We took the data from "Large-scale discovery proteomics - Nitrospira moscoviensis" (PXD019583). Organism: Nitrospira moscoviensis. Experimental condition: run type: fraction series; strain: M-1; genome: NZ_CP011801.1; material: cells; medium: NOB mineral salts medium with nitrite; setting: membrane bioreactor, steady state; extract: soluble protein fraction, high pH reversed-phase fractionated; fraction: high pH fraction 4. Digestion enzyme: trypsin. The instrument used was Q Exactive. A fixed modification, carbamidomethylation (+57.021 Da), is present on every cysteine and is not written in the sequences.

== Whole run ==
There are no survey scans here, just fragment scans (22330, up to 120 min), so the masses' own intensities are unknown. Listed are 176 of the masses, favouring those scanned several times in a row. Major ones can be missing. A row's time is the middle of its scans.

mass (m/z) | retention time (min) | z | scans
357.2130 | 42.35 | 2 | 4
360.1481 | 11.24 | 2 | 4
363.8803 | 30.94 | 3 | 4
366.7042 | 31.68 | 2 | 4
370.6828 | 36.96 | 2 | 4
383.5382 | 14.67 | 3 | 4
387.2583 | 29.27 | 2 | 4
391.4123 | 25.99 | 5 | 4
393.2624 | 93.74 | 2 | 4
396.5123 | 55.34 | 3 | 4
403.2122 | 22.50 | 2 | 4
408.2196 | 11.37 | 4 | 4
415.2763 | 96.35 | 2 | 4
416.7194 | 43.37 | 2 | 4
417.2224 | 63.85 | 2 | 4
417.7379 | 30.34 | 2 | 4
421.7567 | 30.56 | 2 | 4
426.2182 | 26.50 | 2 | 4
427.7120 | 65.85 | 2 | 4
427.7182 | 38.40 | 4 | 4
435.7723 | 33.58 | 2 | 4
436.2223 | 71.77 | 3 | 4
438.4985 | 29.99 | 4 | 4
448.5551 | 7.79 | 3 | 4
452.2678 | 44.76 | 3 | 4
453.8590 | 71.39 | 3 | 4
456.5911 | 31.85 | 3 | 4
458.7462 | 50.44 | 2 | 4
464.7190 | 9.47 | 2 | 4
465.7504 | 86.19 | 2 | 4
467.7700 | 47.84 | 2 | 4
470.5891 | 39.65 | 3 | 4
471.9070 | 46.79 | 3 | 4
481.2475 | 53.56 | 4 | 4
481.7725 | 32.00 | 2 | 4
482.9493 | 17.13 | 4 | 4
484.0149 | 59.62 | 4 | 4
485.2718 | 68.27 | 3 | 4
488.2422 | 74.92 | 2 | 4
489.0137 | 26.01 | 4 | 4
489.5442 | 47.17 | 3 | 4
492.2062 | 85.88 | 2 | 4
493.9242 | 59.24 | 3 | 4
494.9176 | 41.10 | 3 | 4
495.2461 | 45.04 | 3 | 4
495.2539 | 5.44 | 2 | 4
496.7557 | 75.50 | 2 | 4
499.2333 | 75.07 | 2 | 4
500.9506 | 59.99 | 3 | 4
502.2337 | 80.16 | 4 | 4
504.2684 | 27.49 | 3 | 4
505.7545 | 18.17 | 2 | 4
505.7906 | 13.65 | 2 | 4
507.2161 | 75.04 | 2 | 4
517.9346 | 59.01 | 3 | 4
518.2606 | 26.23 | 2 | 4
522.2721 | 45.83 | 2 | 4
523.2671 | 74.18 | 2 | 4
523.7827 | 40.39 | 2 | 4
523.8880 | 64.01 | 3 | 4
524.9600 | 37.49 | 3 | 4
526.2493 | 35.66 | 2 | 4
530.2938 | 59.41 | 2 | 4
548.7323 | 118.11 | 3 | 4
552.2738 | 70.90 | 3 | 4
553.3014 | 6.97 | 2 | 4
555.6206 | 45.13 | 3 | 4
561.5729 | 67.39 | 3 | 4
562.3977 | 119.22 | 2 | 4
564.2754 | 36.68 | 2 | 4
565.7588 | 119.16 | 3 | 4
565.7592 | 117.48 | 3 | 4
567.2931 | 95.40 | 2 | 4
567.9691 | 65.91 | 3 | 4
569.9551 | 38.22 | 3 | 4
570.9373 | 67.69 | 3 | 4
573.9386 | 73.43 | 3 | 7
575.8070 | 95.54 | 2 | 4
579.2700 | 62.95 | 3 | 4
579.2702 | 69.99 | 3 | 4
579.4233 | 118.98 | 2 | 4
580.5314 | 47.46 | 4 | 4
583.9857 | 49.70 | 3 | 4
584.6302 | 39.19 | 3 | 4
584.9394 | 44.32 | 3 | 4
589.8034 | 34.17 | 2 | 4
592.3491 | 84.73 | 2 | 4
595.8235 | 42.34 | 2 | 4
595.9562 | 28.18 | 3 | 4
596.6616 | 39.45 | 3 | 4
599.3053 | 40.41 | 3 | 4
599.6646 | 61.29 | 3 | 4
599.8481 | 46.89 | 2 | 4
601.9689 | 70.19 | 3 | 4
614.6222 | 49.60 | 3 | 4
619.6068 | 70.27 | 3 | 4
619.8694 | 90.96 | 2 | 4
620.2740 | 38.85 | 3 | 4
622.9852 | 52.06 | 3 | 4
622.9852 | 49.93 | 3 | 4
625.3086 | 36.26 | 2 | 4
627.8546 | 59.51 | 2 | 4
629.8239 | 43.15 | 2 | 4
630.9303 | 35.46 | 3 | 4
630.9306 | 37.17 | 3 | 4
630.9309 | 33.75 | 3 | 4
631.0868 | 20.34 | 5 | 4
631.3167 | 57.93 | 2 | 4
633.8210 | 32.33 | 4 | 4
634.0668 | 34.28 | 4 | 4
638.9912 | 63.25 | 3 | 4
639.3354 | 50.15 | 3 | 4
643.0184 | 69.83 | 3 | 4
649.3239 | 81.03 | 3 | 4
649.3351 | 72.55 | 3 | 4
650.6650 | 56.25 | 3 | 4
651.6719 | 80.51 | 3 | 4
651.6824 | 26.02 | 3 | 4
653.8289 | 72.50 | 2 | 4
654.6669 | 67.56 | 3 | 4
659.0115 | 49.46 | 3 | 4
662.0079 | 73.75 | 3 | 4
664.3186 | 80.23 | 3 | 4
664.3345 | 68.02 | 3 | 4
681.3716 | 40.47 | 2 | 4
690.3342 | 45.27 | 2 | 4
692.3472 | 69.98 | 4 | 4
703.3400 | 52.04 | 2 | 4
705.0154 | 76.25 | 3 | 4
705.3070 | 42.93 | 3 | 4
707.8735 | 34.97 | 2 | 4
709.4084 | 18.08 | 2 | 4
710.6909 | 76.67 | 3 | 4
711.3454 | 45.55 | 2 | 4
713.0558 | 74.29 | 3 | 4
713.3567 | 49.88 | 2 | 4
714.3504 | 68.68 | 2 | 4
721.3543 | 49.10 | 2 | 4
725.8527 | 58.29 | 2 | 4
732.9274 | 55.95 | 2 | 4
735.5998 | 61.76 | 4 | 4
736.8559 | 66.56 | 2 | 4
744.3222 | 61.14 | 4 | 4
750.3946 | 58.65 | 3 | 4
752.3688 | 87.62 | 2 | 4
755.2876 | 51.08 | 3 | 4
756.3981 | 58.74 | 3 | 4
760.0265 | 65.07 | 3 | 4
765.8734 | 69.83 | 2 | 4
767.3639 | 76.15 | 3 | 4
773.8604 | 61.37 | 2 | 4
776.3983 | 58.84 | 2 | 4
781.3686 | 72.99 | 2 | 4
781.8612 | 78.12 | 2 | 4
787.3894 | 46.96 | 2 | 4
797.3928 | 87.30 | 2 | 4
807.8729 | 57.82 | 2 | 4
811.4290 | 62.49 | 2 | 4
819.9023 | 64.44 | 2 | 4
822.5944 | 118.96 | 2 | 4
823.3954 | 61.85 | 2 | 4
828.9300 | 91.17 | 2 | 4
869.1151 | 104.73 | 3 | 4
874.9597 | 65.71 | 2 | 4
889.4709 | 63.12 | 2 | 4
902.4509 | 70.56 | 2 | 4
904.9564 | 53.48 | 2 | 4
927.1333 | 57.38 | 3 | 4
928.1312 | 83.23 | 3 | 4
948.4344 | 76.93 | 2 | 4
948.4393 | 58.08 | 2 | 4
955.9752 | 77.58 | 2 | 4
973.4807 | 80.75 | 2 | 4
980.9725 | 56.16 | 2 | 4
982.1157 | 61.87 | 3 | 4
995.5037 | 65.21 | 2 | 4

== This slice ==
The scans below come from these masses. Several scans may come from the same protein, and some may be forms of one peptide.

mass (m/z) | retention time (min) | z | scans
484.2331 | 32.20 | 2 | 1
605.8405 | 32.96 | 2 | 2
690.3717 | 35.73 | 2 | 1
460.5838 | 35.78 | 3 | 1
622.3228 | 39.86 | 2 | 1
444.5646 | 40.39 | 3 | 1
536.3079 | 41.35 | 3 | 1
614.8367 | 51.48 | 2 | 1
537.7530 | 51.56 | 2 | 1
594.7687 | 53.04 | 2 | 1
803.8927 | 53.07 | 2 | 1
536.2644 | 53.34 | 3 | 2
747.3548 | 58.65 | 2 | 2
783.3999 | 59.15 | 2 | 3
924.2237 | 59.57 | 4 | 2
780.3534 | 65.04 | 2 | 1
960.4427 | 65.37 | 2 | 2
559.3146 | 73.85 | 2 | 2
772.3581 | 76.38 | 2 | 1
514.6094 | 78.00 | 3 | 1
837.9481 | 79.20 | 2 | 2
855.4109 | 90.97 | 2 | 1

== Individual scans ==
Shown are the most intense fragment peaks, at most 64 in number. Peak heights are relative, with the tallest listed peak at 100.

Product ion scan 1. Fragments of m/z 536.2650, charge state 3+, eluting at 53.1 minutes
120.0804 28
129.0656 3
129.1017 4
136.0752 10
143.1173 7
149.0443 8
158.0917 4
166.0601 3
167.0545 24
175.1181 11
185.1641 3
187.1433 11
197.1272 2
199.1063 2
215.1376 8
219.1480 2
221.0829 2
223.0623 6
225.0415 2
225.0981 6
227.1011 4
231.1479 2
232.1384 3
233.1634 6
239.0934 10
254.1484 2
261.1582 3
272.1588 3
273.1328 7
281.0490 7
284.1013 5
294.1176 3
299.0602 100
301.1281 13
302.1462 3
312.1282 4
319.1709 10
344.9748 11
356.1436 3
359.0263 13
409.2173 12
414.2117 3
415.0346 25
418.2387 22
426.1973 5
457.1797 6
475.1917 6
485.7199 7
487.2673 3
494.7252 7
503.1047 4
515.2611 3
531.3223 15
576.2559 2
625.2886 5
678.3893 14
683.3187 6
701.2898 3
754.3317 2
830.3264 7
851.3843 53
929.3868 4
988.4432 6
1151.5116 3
Fragment annotation:
  175.1181 y1
  232.1384 y2
  319.1709 y3
  418.2387 y4
  531.3223 y5
  678.3893 y6
  225.0981 b2
  312.1282 b3
  475.1917 b4
  701.2898 b6
  830.3264 b7
  929.3868 b8
  158.0917 y1-NH3
  302.1462 y3-NH3
  294.1176 b3-H2O
  457.1797 b4-H2O
  356.1436 int(PEE)
  120.0804 Imm-F
  136.0752 Imm-Y
Putative peptide: SHSYPEEVFIVSGR 0.99
Probably mixed in: AGITLYHPETDSFR (3+), giving b2 129.0656, y3 409.2173, y5 625.2886, y6 754.3317, y7 851.3843, y8 988.4432, y9 1151.5116

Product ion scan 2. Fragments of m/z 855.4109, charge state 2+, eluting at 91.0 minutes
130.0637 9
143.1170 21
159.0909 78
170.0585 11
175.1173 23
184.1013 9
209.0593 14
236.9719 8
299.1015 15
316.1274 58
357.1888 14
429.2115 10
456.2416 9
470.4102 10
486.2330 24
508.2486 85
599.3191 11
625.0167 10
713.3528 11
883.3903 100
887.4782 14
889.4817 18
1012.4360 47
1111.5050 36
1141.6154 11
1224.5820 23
Fragment annotation:
  175.1173 y1
  508.2486 y4
  883.3903 y7
  1012.4360 y8
  1111.5050 y9
  1224.5820 y10
  357.1888 b3
  486.2330 b4
  599.3191 b5
  143.1170 a2
  316.1274 int(WE)
  429.2115 int(WEL)
  159.0909 Imm-W
Putative peptide: AVWELVEPYDGFER 0.99

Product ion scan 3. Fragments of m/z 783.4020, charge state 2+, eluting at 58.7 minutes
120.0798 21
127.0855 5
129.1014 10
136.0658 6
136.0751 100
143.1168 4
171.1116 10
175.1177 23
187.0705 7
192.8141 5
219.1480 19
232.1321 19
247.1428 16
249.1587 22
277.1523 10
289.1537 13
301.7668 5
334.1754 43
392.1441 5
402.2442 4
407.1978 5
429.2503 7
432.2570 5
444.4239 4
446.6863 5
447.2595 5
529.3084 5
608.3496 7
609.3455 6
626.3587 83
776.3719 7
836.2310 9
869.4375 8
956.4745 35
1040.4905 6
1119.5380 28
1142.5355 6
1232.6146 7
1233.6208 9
Fragment annotation:
  175.1177 y1
  432.2570 y4
  529.3084 y5
  626.3587 y6
  869.4375 y8
  956.4745 y9
  1119.5380 y10
  1232.6146 y11
  171.1116 b2
  334.1754 b3
  447.2595 b4
  608.3496 y6-H2O
  429.2503 b4-H2O
  143.1168 a2
  249.1587 int(LY-CO)
  277.1523 int(LY)
  136.0751 Imm-Y
  1233.6208 y11 iso1
Putative peptide: GLYLYSNEPPGSIR 0.99

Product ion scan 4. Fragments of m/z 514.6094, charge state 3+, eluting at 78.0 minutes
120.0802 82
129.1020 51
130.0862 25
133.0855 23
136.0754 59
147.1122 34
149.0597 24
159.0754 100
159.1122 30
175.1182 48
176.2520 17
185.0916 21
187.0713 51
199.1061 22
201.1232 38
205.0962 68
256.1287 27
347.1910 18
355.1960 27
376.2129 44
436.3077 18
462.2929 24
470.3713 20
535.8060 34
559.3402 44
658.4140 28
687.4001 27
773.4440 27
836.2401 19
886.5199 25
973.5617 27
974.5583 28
Fragment annotation:
  175.1182 y1
  658.4140 y5
  773.4440 y6
  886.5199 y7
  973.5617 y8
  535.8060 y9++
  187.0713 b2
  159.0754 a2
  974.5583 y8 iso1
Putative peptide: DAGDLPSLDELIKR 0.99

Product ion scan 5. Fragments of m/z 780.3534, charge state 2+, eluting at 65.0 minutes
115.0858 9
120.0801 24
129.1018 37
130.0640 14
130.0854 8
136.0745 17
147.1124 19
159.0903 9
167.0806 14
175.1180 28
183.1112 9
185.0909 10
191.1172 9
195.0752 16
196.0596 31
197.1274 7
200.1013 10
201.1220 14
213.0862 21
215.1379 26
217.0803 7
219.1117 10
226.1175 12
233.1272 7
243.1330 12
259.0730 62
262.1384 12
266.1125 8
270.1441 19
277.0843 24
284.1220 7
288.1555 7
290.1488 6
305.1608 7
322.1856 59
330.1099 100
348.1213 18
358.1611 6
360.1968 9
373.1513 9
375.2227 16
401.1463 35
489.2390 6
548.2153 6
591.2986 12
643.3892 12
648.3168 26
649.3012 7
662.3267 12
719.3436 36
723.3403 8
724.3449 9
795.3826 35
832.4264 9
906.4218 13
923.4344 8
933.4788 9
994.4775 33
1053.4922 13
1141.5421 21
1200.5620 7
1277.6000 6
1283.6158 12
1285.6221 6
Fragment annotation:
  147.1124 y1
  262.1384 y2
  375.2227 y3
  591.2986 y5
  648.3168 y6
  795.3826 y7
  923.4344 y8
  994.4775 y9
  1141.5421 y10
  1283.6158 y12
  277.0843 b2
  348.1213 b3
  129.1018 y1-H2O
  130.0854 y1-NH3
  906.4218 y8-NH3
  213.0862 b2-CH4SO
  259.0730 b2-H2O
  284.1220 b3-CH4SO
  330.1099 b3-H2O
  401.1463 b4-H2O
  548.2153 b5-H2O
  191.1172 int(AF-CO)
  200.1013 int(AQ)
  215.1379 int(EL-CO)
  217.0803 int(SE)
  219.1117 int(AF)
  243.1330 int(EL)
  290.1488 int(AAF)
  358.1611 int(ELD)
  120.0801 Imm-F
Putative peptide: EM(+15.99)AAFAQFGSELDK 0.99

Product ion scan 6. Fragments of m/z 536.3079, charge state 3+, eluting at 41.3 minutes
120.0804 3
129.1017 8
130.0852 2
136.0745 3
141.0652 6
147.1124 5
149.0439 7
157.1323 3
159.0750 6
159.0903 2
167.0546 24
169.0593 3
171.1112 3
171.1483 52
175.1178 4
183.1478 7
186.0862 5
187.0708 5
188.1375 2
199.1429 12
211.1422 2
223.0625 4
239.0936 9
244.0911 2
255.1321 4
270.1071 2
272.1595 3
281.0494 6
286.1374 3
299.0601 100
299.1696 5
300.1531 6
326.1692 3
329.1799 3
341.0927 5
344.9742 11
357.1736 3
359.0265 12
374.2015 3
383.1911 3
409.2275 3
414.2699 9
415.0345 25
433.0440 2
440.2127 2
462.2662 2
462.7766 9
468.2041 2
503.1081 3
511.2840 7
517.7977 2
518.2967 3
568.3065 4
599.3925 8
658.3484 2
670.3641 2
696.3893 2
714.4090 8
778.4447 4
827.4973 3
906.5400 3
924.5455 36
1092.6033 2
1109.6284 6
Fragment annotation:
  147.1124 y1
  414.2699 y4
  599.3925 y6
  714.4090 y7
  827.4973 y8
  924.5455 y9
  462.7766 y9++
  1109.6284 y11
  199.1429 b2
  129.1017 y1-H2O
  130.0852 y1-NH3
  906.5400 y9-H2O
  517.7977 y10-H2O++
  518.2967 y10-NH3++
  1092.6033 y11-NH3
  696.3893 y14-NH3++
  171.1483 a2
  286.1374 int(VN(+0.98)A)
  299.1696 int(IGQ)
  300.1531 int(N(+0.98)AI)
  326.1692 int(PID)
  357.1736 int(N(+0.98)AIG)
  383.1911 int(PIDG)
  511.2840 int(PIDGK)
  568.3065 int(PIDGKG)
Putative peptide: VVN(+0.98)AIGQPIDGKGPIK 0.95

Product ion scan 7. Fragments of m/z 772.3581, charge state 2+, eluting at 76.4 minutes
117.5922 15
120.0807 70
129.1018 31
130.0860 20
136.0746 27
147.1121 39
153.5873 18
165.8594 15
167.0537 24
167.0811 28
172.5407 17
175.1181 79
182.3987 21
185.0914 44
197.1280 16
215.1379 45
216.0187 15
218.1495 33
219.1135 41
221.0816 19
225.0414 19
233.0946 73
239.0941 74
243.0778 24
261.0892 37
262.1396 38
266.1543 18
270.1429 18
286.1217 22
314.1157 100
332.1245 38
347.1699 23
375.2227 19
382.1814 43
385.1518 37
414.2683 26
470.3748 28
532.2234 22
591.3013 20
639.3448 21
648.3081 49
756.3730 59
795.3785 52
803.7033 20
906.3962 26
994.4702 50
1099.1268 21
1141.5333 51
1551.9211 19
Compared with scan 5, this peptide measures about 15.99 Da lighter. Shared peaks include scan 5's y1, y2, y3, y5, y6, y7, y9 and y10. Shifted by that mass: that scan's b2 to 261.0892, b3 to 332.1245.
Fragment annotation:
  147.1121 y1
  262.1396 y2
  375.2227 y3
  591.3013 y5
  648.3081 y6
  795.3785 y7
  994.4702 y9
  1141.5333 y10
  261.0892 b2
  332.1245 b3
  129.1018 y1-H2O
  130.0860 y1-NH3
  906.3962 y8-NH3
  243.0778 b2-H2O
  314.1157 b3-H2O
  385.1518 b4-H2O
  532.2234 b5-H2O
  233.0946 a2
  219.1135 int(AF)
  347.1699 int(FAQ)
  120.0807 Imm-F
Putative peptide: EMAAFAQFGSELDK 0.99

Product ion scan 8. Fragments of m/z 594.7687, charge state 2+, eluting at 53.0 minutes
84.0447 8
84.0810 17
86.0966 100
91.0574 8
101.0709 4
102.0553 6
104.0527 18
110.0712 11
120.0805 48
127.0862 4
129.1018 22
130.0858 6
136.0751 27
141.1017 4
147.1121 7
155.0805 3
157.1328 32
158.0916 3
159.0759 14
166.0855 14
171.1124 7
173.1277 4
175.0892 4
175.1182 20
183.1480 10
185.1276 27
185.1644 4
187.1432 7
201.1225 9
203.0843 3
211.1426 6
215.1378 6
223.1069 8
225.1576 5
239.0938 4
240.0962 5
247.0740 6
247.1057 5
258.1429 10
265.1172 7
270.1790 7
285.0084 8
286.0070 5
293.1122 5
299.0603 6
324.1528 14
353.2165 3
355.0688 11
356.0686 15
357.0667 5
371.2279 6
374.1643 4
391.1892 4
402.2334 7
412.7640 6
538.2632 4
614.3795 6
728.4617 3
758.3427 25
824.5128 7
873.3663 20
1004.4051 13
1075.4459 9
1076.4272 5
Fragment annotation:
  175.1182 y1
  391.1892 y3
  538.2632 y4
  758.3427 y6
  873.3663 y7
  1004.4051 y8
  1075.4459 y9
  185.1276 b2
  158.0916 y1-NH3
  374.1643 y3-NH3
  157.1328 a2
  175.0892 int(AM-CO)
  203.0843 int(AM)
  247.0740 int(MD)
  84.0447 Imm-E-H2O
  86.0966 Imm-L/I
  102.0553 Imm-E
  104.0527 Imm-M
  120.0805 Imm-F
  136.0751 Imm-Y
Putative peptide: IAMDYGFSER 0.99

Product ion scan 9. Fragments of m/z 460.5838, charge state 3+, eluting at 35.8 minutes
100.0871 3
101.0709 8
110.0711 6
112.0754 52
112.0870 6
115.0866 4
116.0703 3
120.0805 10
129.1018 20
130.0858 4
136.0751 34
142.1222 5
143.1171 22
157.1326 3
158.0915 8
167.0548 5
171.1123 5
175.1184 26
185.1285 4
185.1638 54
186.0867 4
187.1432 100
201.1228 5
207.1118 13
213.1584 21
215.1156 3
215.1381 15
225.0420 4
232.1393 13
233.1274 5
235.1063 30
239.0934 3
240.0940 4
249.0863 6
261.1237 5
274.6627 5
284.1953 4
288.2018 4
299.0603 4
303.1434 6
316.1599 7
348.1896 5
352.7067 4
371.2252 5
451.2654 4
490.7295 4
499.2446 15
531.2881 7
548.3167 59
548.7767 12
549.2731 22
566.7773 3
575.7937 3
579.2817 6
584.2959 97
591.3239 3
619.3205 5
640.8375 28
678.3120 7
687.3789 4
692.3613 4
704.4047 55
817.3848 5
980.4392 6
Fragment annotation:
  175.1184 y1
  232.1393 y2
  549.2731 y5
  678.3120 y6
  499.2446 y8++
  548.7767 y9++
  584.2959 y10++
  640.8375 y11++
  213.1584 b2
  284.1953 b3
  158.0915 y1-NH3
  215.1156 y2-NH3
  817.3848 y7-NH3
  490.7295 y8-NH3++
  185.1638 a2
  112.0870 Imm-R-NH3
  136.0751 Imm-Y
Putative peptide: VLAVYREPYGGR 0.99

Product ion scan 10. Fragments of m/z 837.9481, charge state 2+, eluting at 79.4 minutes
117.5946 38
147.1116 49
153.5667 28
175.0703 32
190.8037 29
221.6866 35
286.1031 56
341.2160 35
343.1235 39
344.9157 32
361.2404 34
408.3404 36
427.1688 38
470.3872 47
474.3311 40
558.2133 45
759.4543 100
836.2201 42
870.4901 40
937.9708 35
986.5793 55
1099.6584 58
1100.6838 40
Fragment annotation:
  147.1116 y1
  361.2404 y3
  759.4543 y7
  986.5793 y9
  1099.6584 y10
  870.4901 y8-NH3
  286.1031 b3-H2O
  343.1235 b4-H2O
  558.2133 b7-H2O
  175.0703 a2
  341.2160 int(LVQ)
Putative peptide: DSTGSGALVQGVELTLK 0.90

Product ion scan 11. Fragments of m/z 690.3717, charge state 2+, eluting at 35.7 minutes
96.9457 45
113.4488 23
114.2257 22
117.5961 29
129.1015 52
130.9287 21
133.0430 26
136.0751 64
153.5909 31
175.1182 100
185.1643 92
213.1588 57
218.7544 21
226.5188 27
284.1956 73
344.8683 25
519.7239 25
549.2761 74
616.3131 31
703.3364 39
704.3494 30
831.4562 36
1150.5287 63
The same neutral mass as scan 9, at another charge and at about the same time. The peaks in common include scan 9's b2, b3, y1 and y5.
Fragment annotation:
  175.1182 y1
  549.2761 y5
  213.1588 b2
  284.1956 b3
  185.1643 a2
  136.0751 Imm-Y
Putative peptide: VLAVYREPYGGR 0.90

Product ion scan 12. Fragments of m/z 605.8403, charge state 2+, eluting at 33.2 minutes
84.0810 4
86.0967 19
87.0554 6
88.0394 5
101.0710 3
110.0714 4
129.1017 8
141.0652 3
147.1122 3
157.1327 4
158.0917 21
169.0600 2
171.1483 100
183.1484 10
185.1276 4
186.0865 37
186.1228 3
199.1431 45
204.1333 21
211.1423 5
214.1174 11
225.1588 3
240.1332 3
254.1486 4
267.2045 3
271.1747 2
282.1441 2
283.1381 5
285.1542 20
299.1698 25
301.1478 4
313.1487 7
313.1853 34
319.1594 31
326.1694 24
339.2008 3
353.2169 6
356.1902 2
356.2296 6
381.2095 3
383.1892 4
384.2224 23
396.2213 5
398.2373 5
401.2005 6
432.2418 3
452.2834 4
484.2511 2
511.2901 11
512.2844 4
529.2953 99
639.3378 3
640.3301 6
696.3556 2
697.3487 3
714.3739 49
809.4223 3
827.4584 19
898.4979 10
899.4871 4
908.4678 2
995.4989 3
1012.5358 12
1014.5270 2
Fragment annotation:
  147.1122 y1
  204.1333 y2
  319.1594 y3
  432.2418 y4
  529.2953 y5
  714.3739 y7
  827.4584 y8
  898.4979 y9
  1012.5358 y10
  199.1431 b2
  313.1853 b3
  384.2224 b4
  129.1017 y1-H2O
  186.1228 y2-H2O
  301.1478 y3-H2O
  511.2901 y5-H2O
  639.3378 y6-H2O
  640.3301 y6-NH3
  697.3487 y7-NH3
  171.1483 a2
  356.2296 a4
  157.1327 int(AI-CO)
  158.0917 int(NA-CO)
  183.1484 int(PI-CO)
  185.1276 int(AI)
  186.0865 int(NA)
  211.1423 int(PI)
  214.1174 int(VN)
  283.1381 int(GQP)
  285.1542 int(VNA)
  299.1698 int(NAI)
  326.1694 int(PID)
  339.2008 int(QPI)
  356.1902 int(NAIG)
  383.1892 int(PIDG)
  396.2213 int(IGQP)
  398.2373 int(VNAI)
  84.0810 Imm-K-NH3
  86.0967 Imm-L/I
  87.0554 Imm-N
  88.0394 Imm-D
  101.0710 Imm-Q
Putative peptide: VVNAIGQPIDGK 0.99

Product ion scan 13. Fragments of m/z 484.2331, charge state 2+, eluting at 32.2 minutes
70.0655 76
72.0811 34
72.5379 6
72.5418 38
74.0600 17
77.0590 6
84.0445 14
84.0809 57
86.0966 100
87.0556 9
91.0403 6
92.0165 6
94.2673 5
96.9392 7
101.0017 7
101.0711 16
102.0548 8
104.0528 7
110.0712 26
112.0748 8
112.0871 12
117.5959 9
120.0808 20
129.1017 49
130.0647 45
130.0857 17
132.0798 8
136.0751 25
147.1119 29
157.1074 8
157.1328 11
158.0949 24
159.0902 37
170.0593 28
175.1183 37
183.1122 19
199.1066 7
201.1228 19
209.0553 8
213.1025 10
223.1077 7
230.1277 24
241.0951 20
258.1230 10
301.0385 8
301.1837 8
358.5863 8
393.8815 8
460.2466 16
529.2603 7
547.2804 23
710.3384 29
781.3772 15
Fragment annotation:
  175.1183 y1
  460.2466 y4
  547.2804 y5
  710.3384 y6
  781.3772 y7
  258.1230 b2
  157.1074 y1-H2O
  158.0949 y1-NH3
  529.2603 y5-H2O
  230.1277 a2
  70.0655 Imm-P
  74.0600 Imm-T
  112.0871 Imm-R-NH3
  136.0751 Imm-Y
  159.0902 Imm-W
Putative peptide: WAYSPTSR 0.99

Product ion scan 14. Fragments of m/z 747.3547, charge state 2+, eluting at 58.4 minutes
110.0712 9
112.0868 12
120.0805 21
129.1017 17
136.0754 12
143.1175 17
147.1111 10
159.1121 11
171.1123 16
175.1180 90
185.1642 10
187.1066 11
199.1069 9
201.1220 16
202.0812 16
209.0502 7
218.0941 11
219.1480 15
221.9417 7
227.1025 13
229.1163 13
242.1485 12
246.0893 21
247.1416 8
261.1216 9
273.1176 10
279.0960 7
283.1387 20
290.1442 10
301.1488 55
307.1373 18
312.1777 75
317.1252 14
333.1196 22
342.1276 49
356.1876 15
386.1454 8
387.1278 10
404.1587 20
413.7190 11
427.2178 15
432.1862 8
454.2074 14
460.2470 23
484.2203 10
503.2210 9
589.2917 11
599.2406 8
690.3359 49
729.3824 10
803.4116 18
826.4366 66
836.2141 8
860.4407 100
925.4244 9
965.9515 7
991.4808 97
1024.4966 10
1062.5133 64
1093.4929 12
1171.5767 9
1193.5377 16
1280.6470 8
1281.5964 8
Fragment annotation:
  175.1180 y1
  290.1442 y2
  460.2470 y4
  589.2917 y5
  690.3359 y6
  803.4116 y7
  860.4407 y8
  991.4808 y9
  1062.5133 y10
  187.1066 b2
  301.1488 b3
  432.1862 b4
  503.2210 b5
  273.1176 y2-NH3
  283.1387 b3-H2O
  159.1121 a2
  143.1175 int(GI-CO)
  171.1123 int(GI)
  202.0812 int(SN)
  218.0941 int(NM-CO)
  246.0893 int(NM)
  317.1252 int(NMA)
  333.1196 int(SNM)
  404.1587 int(SNMA)
  112.0868 Imm-R-NH3
Putative peptide: VSNMAMGITEAVDR 0.99

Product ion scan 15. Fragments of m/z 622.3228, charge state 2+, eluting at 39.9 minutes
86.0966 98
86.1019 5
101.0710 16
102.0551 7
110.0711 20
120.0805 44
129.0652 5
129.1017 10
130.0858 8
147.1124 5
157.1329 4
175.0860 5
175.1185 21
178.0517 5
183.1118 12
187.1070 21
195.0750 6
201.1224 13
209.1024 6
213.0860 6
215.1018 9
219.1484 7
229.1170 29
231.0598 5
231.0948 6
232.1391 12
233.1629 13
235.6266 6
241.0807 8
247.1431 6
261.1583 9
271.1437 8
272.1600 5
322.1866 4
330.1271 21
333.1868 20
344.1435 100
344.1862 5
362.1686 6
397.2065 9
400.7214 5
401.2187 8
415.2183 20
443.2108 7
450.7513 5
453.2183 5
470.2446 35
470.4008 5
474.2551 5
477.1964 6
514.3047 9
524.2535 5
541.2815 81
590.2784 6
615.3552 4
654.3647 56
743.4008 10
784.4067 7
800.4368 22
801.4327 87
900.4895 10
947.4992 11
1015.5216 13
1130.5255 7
Fragment annotation:
  175.1185 y1
  232.1391 y2
  333.1868 y3
  470.2446 y4
  541.2815 y5
  271.1437 y5++
  654.3647 y6
  801.4327 y7
  401.2187 y7++
  450.7513 y8++
  1015.5216 y9
  229.1170 b2
  344.1435 b3
  443.2108 b4
  590.2784 b5
  453.2183 y4-NH3
  524.2535 y5-NH3
  784.4067 y7-NH3
  201.1224 a2
  415.2183 a4
  187.1070 int(DV-CO)
  209.1024 int(AH)
  215.1018 int(DV)
  219.1484 int(VF-CO)
  231.0598 int(DD)
  233.1629 int(FI-CO)
  247.1431 int(VF)
  261.1583 int(FI)
  322.1866 int(IAH)
  330.1271 int(DDV)
  362.1686 int(DVF)
  477.1964 int(DDVF)
  86.0966 Imm-L/I
  110.0711 Imm-H
  120.0805 Imm-F
Putative peptide: LDDVFIAHTGR 0.99
Probably mixed in: EEQGDASGFFGGATPNKR (3+), giving y4 514.3047, y5 615.3552, y8 800.4368, y9 947.4992

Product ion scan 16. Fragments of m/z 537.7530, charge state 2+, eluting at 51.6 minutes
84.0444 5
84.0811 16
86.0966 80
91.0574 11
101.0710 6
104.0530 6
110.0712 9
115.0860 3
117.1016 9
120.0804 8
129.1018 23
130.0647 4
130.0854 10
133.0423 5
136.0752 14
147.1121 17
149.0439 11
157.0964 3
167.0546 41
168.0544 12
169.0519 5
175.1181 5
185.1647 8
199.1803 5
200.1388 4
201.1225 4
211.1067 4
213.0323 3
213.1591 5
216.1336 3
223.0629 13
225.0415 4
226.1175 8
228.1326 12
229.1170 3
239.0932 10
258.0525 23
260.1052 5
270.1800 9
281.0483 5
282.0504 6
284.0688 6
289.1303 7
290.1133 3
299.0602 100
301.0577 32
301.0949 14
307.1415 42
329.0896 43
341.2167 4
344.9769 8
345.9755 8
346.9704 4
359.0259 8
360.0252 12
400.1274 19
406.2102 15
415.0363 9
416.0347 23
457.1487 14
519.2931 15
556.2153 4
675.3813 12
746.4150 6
Fragment annotation:
  147.1121 y1
  307.1415 y2
  406.2102 y3
  519.2931 y4
  675.3813 y6
  746.4150 y7
  258.0525 b2
  329.0896 b3
  400.1274 b4
  457.1487 b5
  556.2153 b6
  129.1018 y1-H2O
  130.0854 y1-NH3
  289.1303 y2-H2O
  290.1133 y2-NH3
  133.0423 a1
  301.0949 a3
  228.1326 int(AGV)
  270.1800 int(GVL)
  341.2167 int(AGVL)
  84.0811 Imm-K-NH3
  86.0966 Imm-L/I
Putative peptide: CN(-17.03)AAGVLVCK 0.75; else something unlisted 0.25

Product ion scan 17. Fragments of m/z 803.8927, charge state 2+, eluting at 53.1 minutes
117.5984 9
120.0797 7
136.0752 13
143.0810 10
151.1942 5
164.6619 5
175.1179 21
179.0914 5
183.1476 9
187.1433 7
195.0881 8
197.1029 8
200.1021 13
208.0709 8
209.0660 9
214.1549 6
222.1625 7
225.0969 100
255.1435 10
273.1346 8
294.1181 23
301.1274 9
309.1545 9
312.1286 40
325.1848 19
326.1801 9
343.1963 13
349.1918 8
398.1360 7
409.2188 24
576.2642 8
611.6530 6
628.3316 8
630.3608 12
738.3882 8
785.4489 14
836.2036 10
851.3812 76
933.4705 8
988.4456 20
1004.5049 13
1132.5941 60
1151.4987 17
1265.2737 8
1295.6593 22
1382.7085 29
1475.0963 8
The same neutral mass as scan 1, in a different charge state and at about the same time. The peaks in common include that scan's b2, b3 and y1.
Fragment annotation:
  175.1179 y1
  1132.5941 y10
  1295.6593 y11
  225.0969 b2
  312.1286 b3
  294.1181 b3-H2O
  197.1029 a2
  120.0797 Imm-F
  136.0752 Imm-Y
Putative peptide: SHSYPEEVFIVSGR 0.90; else AGITLYHPETDSFR 0.05
The fragments do not clearly separate these candidates.
Probably mixed in: AAGMAMAADTSPAIMAK (2+), giving b2 143.0810, b3 200.1021, y6 630.3608, y9 933.4705, y10 1004.5049

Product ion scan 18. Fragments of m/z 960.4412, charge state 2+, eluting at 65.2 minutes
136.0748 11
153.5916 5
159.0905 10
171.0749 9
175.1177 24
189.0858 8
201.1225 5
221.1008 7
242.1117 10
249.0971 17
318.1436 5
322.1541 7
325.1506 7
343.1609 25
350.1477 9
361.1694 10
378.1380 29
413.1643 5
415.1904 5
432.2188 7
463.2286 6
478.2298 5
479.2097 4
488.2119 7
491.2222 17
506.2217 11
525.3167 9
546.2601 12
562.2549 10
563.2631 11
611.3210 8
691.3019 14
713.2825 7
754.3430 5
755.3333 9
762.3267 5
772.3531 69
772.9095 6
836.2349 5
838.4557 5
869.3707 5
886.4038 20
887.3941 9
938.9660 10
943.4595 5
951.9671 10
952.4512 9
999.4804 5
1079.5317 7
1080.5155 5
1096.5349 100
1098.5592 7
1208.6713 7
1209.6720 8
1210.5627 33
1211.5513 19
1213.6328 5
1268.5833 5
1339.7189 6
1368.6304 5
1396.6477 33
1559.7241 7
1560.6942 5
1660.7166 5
Fragment annotation:
  175.1177 y1
  432.2188 y3
  546.2601 y4
  772.3531 y6
  886.4038 y7
  999.4804 y8
  1096.5349 y9
  1210.5627 y10
  1396.6477 y11
  1559.7241 y12
  189.0858 b2
  361.1694 b4
  415.1904 y3-NH3
  754.3430 y6-H2O
  755.3333 y6-NH3
  869.3707 y7-NH3
  171.0749 b2-H2O
  242.1117 b3-H2O
  343.1609 b4-H2O
  506.2217 b5-H2O
  322.1541 int(YW-CO)
  350.1477 int(YW)
  136.0748 Imm-Y
  159.0905 Imm-W
Putative peptide: STATYWNPLNPENQER 0.99

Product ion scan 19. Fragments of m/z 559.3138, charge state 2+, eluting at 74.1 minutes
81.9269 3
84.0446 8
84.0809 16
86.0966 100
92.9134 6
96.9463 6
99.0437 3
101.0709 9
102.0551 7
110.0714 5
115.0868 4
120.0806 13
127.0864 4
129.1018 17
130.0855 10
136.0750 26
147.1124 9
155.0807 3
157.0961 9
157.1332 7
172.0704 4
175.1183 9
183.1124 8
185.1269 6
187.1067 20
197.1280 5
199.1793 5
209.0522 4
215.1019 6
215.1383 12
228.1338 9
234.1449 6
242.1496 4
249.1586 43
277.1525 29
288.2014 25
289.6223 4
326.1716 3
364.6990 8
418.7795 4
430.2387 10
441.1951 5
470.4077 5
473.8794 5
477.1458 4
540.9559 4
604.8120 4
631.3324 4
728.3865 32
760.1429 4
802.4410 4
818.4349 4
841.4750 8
Fragment annotation:
  175.1183 y1
  288.2014 y2
  631.3324 y5
  728.3865 y6
  364.6990 y6++
  841.4750 y7
  277.1525 b2
  249.1586 a2
  326.1716 int(PLD)
  441.1951 int(PLDD)
  86.0966 Imm-L/I
  136.0750 Imm-Y
Putative peptide: IYLPLDDLR 0.99

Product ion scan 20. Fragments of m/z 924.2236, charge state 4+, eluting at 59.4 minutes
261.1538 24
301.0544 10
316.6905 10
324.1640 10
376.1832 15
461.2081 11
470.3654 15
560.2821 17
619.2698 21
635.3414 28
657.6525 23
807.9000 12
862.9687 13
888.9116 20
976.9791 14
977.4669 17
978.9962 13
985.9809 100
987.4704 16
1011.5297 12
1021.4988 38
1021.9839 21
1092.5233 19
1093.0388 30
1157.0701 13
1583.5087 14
Fragment annotation:
  261.1538 y3
  376.1832 y4
  619.2698 y6
  888.9116 y16++
  985.9809 y18++
  657.6525 y18+++
  1021.4988 y19++
  1092.5233 y21++
  635.3414 b14++
  976.9791 y18-H2O++
  977.4669 y18-NH3++
  560.2821 int(PPHEV)
Putative peptide: KKPGGASTGLAATELQAAAPPHEVAELHQTIDQDGGK 0.60; else something unlisted 0.40

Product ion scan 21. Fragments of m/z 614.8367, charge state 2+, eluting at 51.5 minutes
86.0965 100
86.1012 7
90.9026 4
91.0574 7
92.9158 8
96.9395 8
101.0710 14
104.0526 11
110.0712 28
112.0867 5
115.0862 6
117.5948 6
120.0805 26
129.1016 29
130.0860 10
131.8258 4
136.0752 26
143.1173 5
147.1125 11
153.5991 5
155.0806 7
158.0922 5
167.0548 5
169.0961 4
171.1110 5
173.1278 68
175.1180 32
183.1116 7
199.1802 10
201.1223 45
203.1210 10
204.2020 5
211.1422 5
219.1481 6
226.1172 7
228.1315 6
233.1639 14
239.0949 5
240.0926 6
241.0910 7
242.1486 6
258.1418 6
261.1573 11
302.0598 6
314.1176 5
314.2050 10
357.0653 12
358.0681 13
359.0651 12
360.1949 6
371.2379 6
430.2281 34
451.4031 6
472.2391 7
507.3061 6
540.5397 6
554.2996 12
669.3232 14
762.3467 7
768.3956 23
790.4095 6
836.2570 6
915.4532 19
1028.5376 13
Fragment annotation:
  175.1180 y1
  554.2996 y4
  669.3232 y5
  768.3956 y6
  915.4532 y7
  1028.5376 y8
  201.1223 b2
  314.2050 b3
  158.0922 y1-NH3
  183.1116 b2-H2O
  173.1278 a2
  233.1639 int(LF-CO)
  261.1573 int(LF)
  86.0965 Imm-L/I
  110.0712 Imm-H
  112.0867 Imm-R-NH3
  120.0805 Imm-F
Putative peptide: TVLFVDEIHR 0.99

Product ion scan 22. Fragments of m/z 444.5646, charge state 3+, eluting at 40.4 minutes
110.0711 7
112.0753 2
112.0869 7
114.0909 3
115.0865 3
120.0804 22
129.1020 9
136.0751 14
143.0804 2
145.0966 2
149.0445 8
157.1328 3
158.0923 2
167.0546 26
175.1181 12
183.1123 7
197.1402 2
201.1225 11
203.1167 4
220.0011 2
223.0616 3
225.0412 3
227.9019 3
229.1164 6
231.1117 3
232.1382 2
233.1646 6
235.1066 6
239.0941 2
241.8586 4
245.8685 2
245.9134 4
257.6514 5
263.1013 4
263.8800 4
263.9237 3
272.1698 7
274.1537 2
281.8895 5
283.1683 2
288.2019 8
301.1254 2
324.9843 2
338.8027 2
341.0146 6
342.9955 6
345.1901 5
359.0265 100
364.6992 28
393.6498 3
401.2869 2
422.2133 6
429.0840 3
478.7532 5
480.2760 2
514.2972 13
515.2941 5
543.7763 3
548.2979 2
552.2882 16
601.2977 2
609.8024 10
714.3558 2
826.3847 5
Fragment annotation:
  175.1181 y1
  272.1698 y2
  283.1683 y4++
  364.6992 y5++
  422.2133 y6++
  478.7532 y7++
  552.2882 y8++
  609.8024 y9++
  229.1164 b2
  158.0923 y1-NH3
  548.2979 y4-NH3
  826.3847 y6-NH3
  543.7763 y8-NH3++
  201.1225 a2
  110.0711 Imm-H
  112.0869 Imm-R-NH3
  120.0804 Imm-F
  136.0751 Imm-Y
Putative peptide: LDFIDYHRPR 0.99

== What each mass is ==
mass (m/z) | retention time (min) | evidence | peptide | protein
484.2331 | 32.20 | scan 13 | WAYSPTSR | Fibronectin type-III domain-containing protein (A0A0K2GFN6)
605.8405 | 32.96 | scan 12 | VVNAIGQPIDGK | atpA
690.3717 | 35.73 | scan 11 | VLAVYREPYGGR | ParB-like N-terminal domain-containing protein (A0A0K2G6C6)
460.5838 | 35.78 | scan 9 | VLAVYREPYGGR | ParB-like N-terminal domain-containing protein (A0A0K2G6C6)
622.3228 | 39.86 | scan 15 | LDDVFIAHTGR | drrA
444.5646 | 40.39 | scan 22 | LDFIDYHRPR | drrA
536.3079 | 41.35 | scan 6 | VVN(+0.98)AIGQPIDGKGPIK | atpA
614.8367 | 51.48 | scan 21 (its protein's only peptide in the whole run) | TVLFVDEIHR | Replication-associated recombination protein A (A0A0K2GIL3) (rests on one peptide)
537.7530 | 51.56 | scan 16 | CN(-17.03)AAGVLVCK (uncertain) | Fibronectin type-III domain-containing protein (A0A0K2GFN6), if the peptide is right
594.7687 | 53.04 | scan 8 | IAMDYGFSER | L-2-hydroxyglutarate oxidase (A0A0K2GFH2)
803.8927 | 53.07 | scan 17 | SHSYPEEVFIVSGR | ChrR-like cupin domain-containing protein (A0A0K2GCR3)
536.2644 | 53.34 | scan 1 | SHSYPEEVFIVSGR | ChrR-like cupin domain-containing protein (A0A0K2GCR3)
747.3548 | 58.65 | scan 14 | VSNMAMGITEAVDR | Putative 2-oxoglutarate-Fe(II) oxygenase superfamily (A0A0K2G7K3)
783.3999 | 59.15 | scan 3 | GLYLYSNEPPGSIR | L-2-hydroxyglutarate oxidase (A0A0K2GFH2)
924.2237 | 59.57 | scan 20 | KKPGGASTGLAATELQAAAPPHEVAELHQTIDQDGGK (uncertain) | ParB-like N-terminal domain-containing protein (A0A0K2G6C6), if the peptide is right
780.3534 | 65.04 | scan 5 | EM(+15.99)AAFAQFGSELDK | atpA
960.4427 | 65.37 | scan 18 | STATYWNPLNPENQER | ChrR-like cupin domain-containing protein (A0A0K2GCR3)
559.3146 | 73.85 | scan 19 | IYLPLDDLR | crtB
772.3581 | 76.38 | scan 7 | EMAAFAQFGSELDK | atpA
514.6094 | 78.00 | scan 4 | DAGDLPSLDELIKR | L-2-hydroxyglutarate oxidase (A0A0K2GFH2)
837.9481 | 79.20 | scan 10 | DSTGSGALVQGVELTLK | grpE
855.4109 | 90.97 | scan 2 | AVWELVEPYDGFER | Uncharacterized protein (A0A0K2GJ28)

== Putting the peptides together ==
- Scans 1, 17 and 18: 2 peptides of ChrR-like cupin domain-containing protein (NITMOv2_2323, A0A0K2GCR3). These scans cover residues 4-19 and 63-76 of its 125 residues.
- Scans 3, 4 and 8: 3 peptides of L-2-hydroxyglutarate oxidase (NITMOv2_3317, A0A0K2GFH2). These scans cover residues 97-110, 205-214 and 222-235 of its 399 residues.
- Scans 5, 6, 7 and 12: 3 peptides of ATP synthase subunit alpha (atpA, A0A0K2G725). These scans cover residues 107-122 and 391-404 of its 505 residues.
- Scans 15 and 22: 2 peptides of Daunorubicin/doxorubicin resistance ATP-binding protein DrrA (drrA, A0A0K2G7I3). These scans cover residues 291-311 of its 322 residues.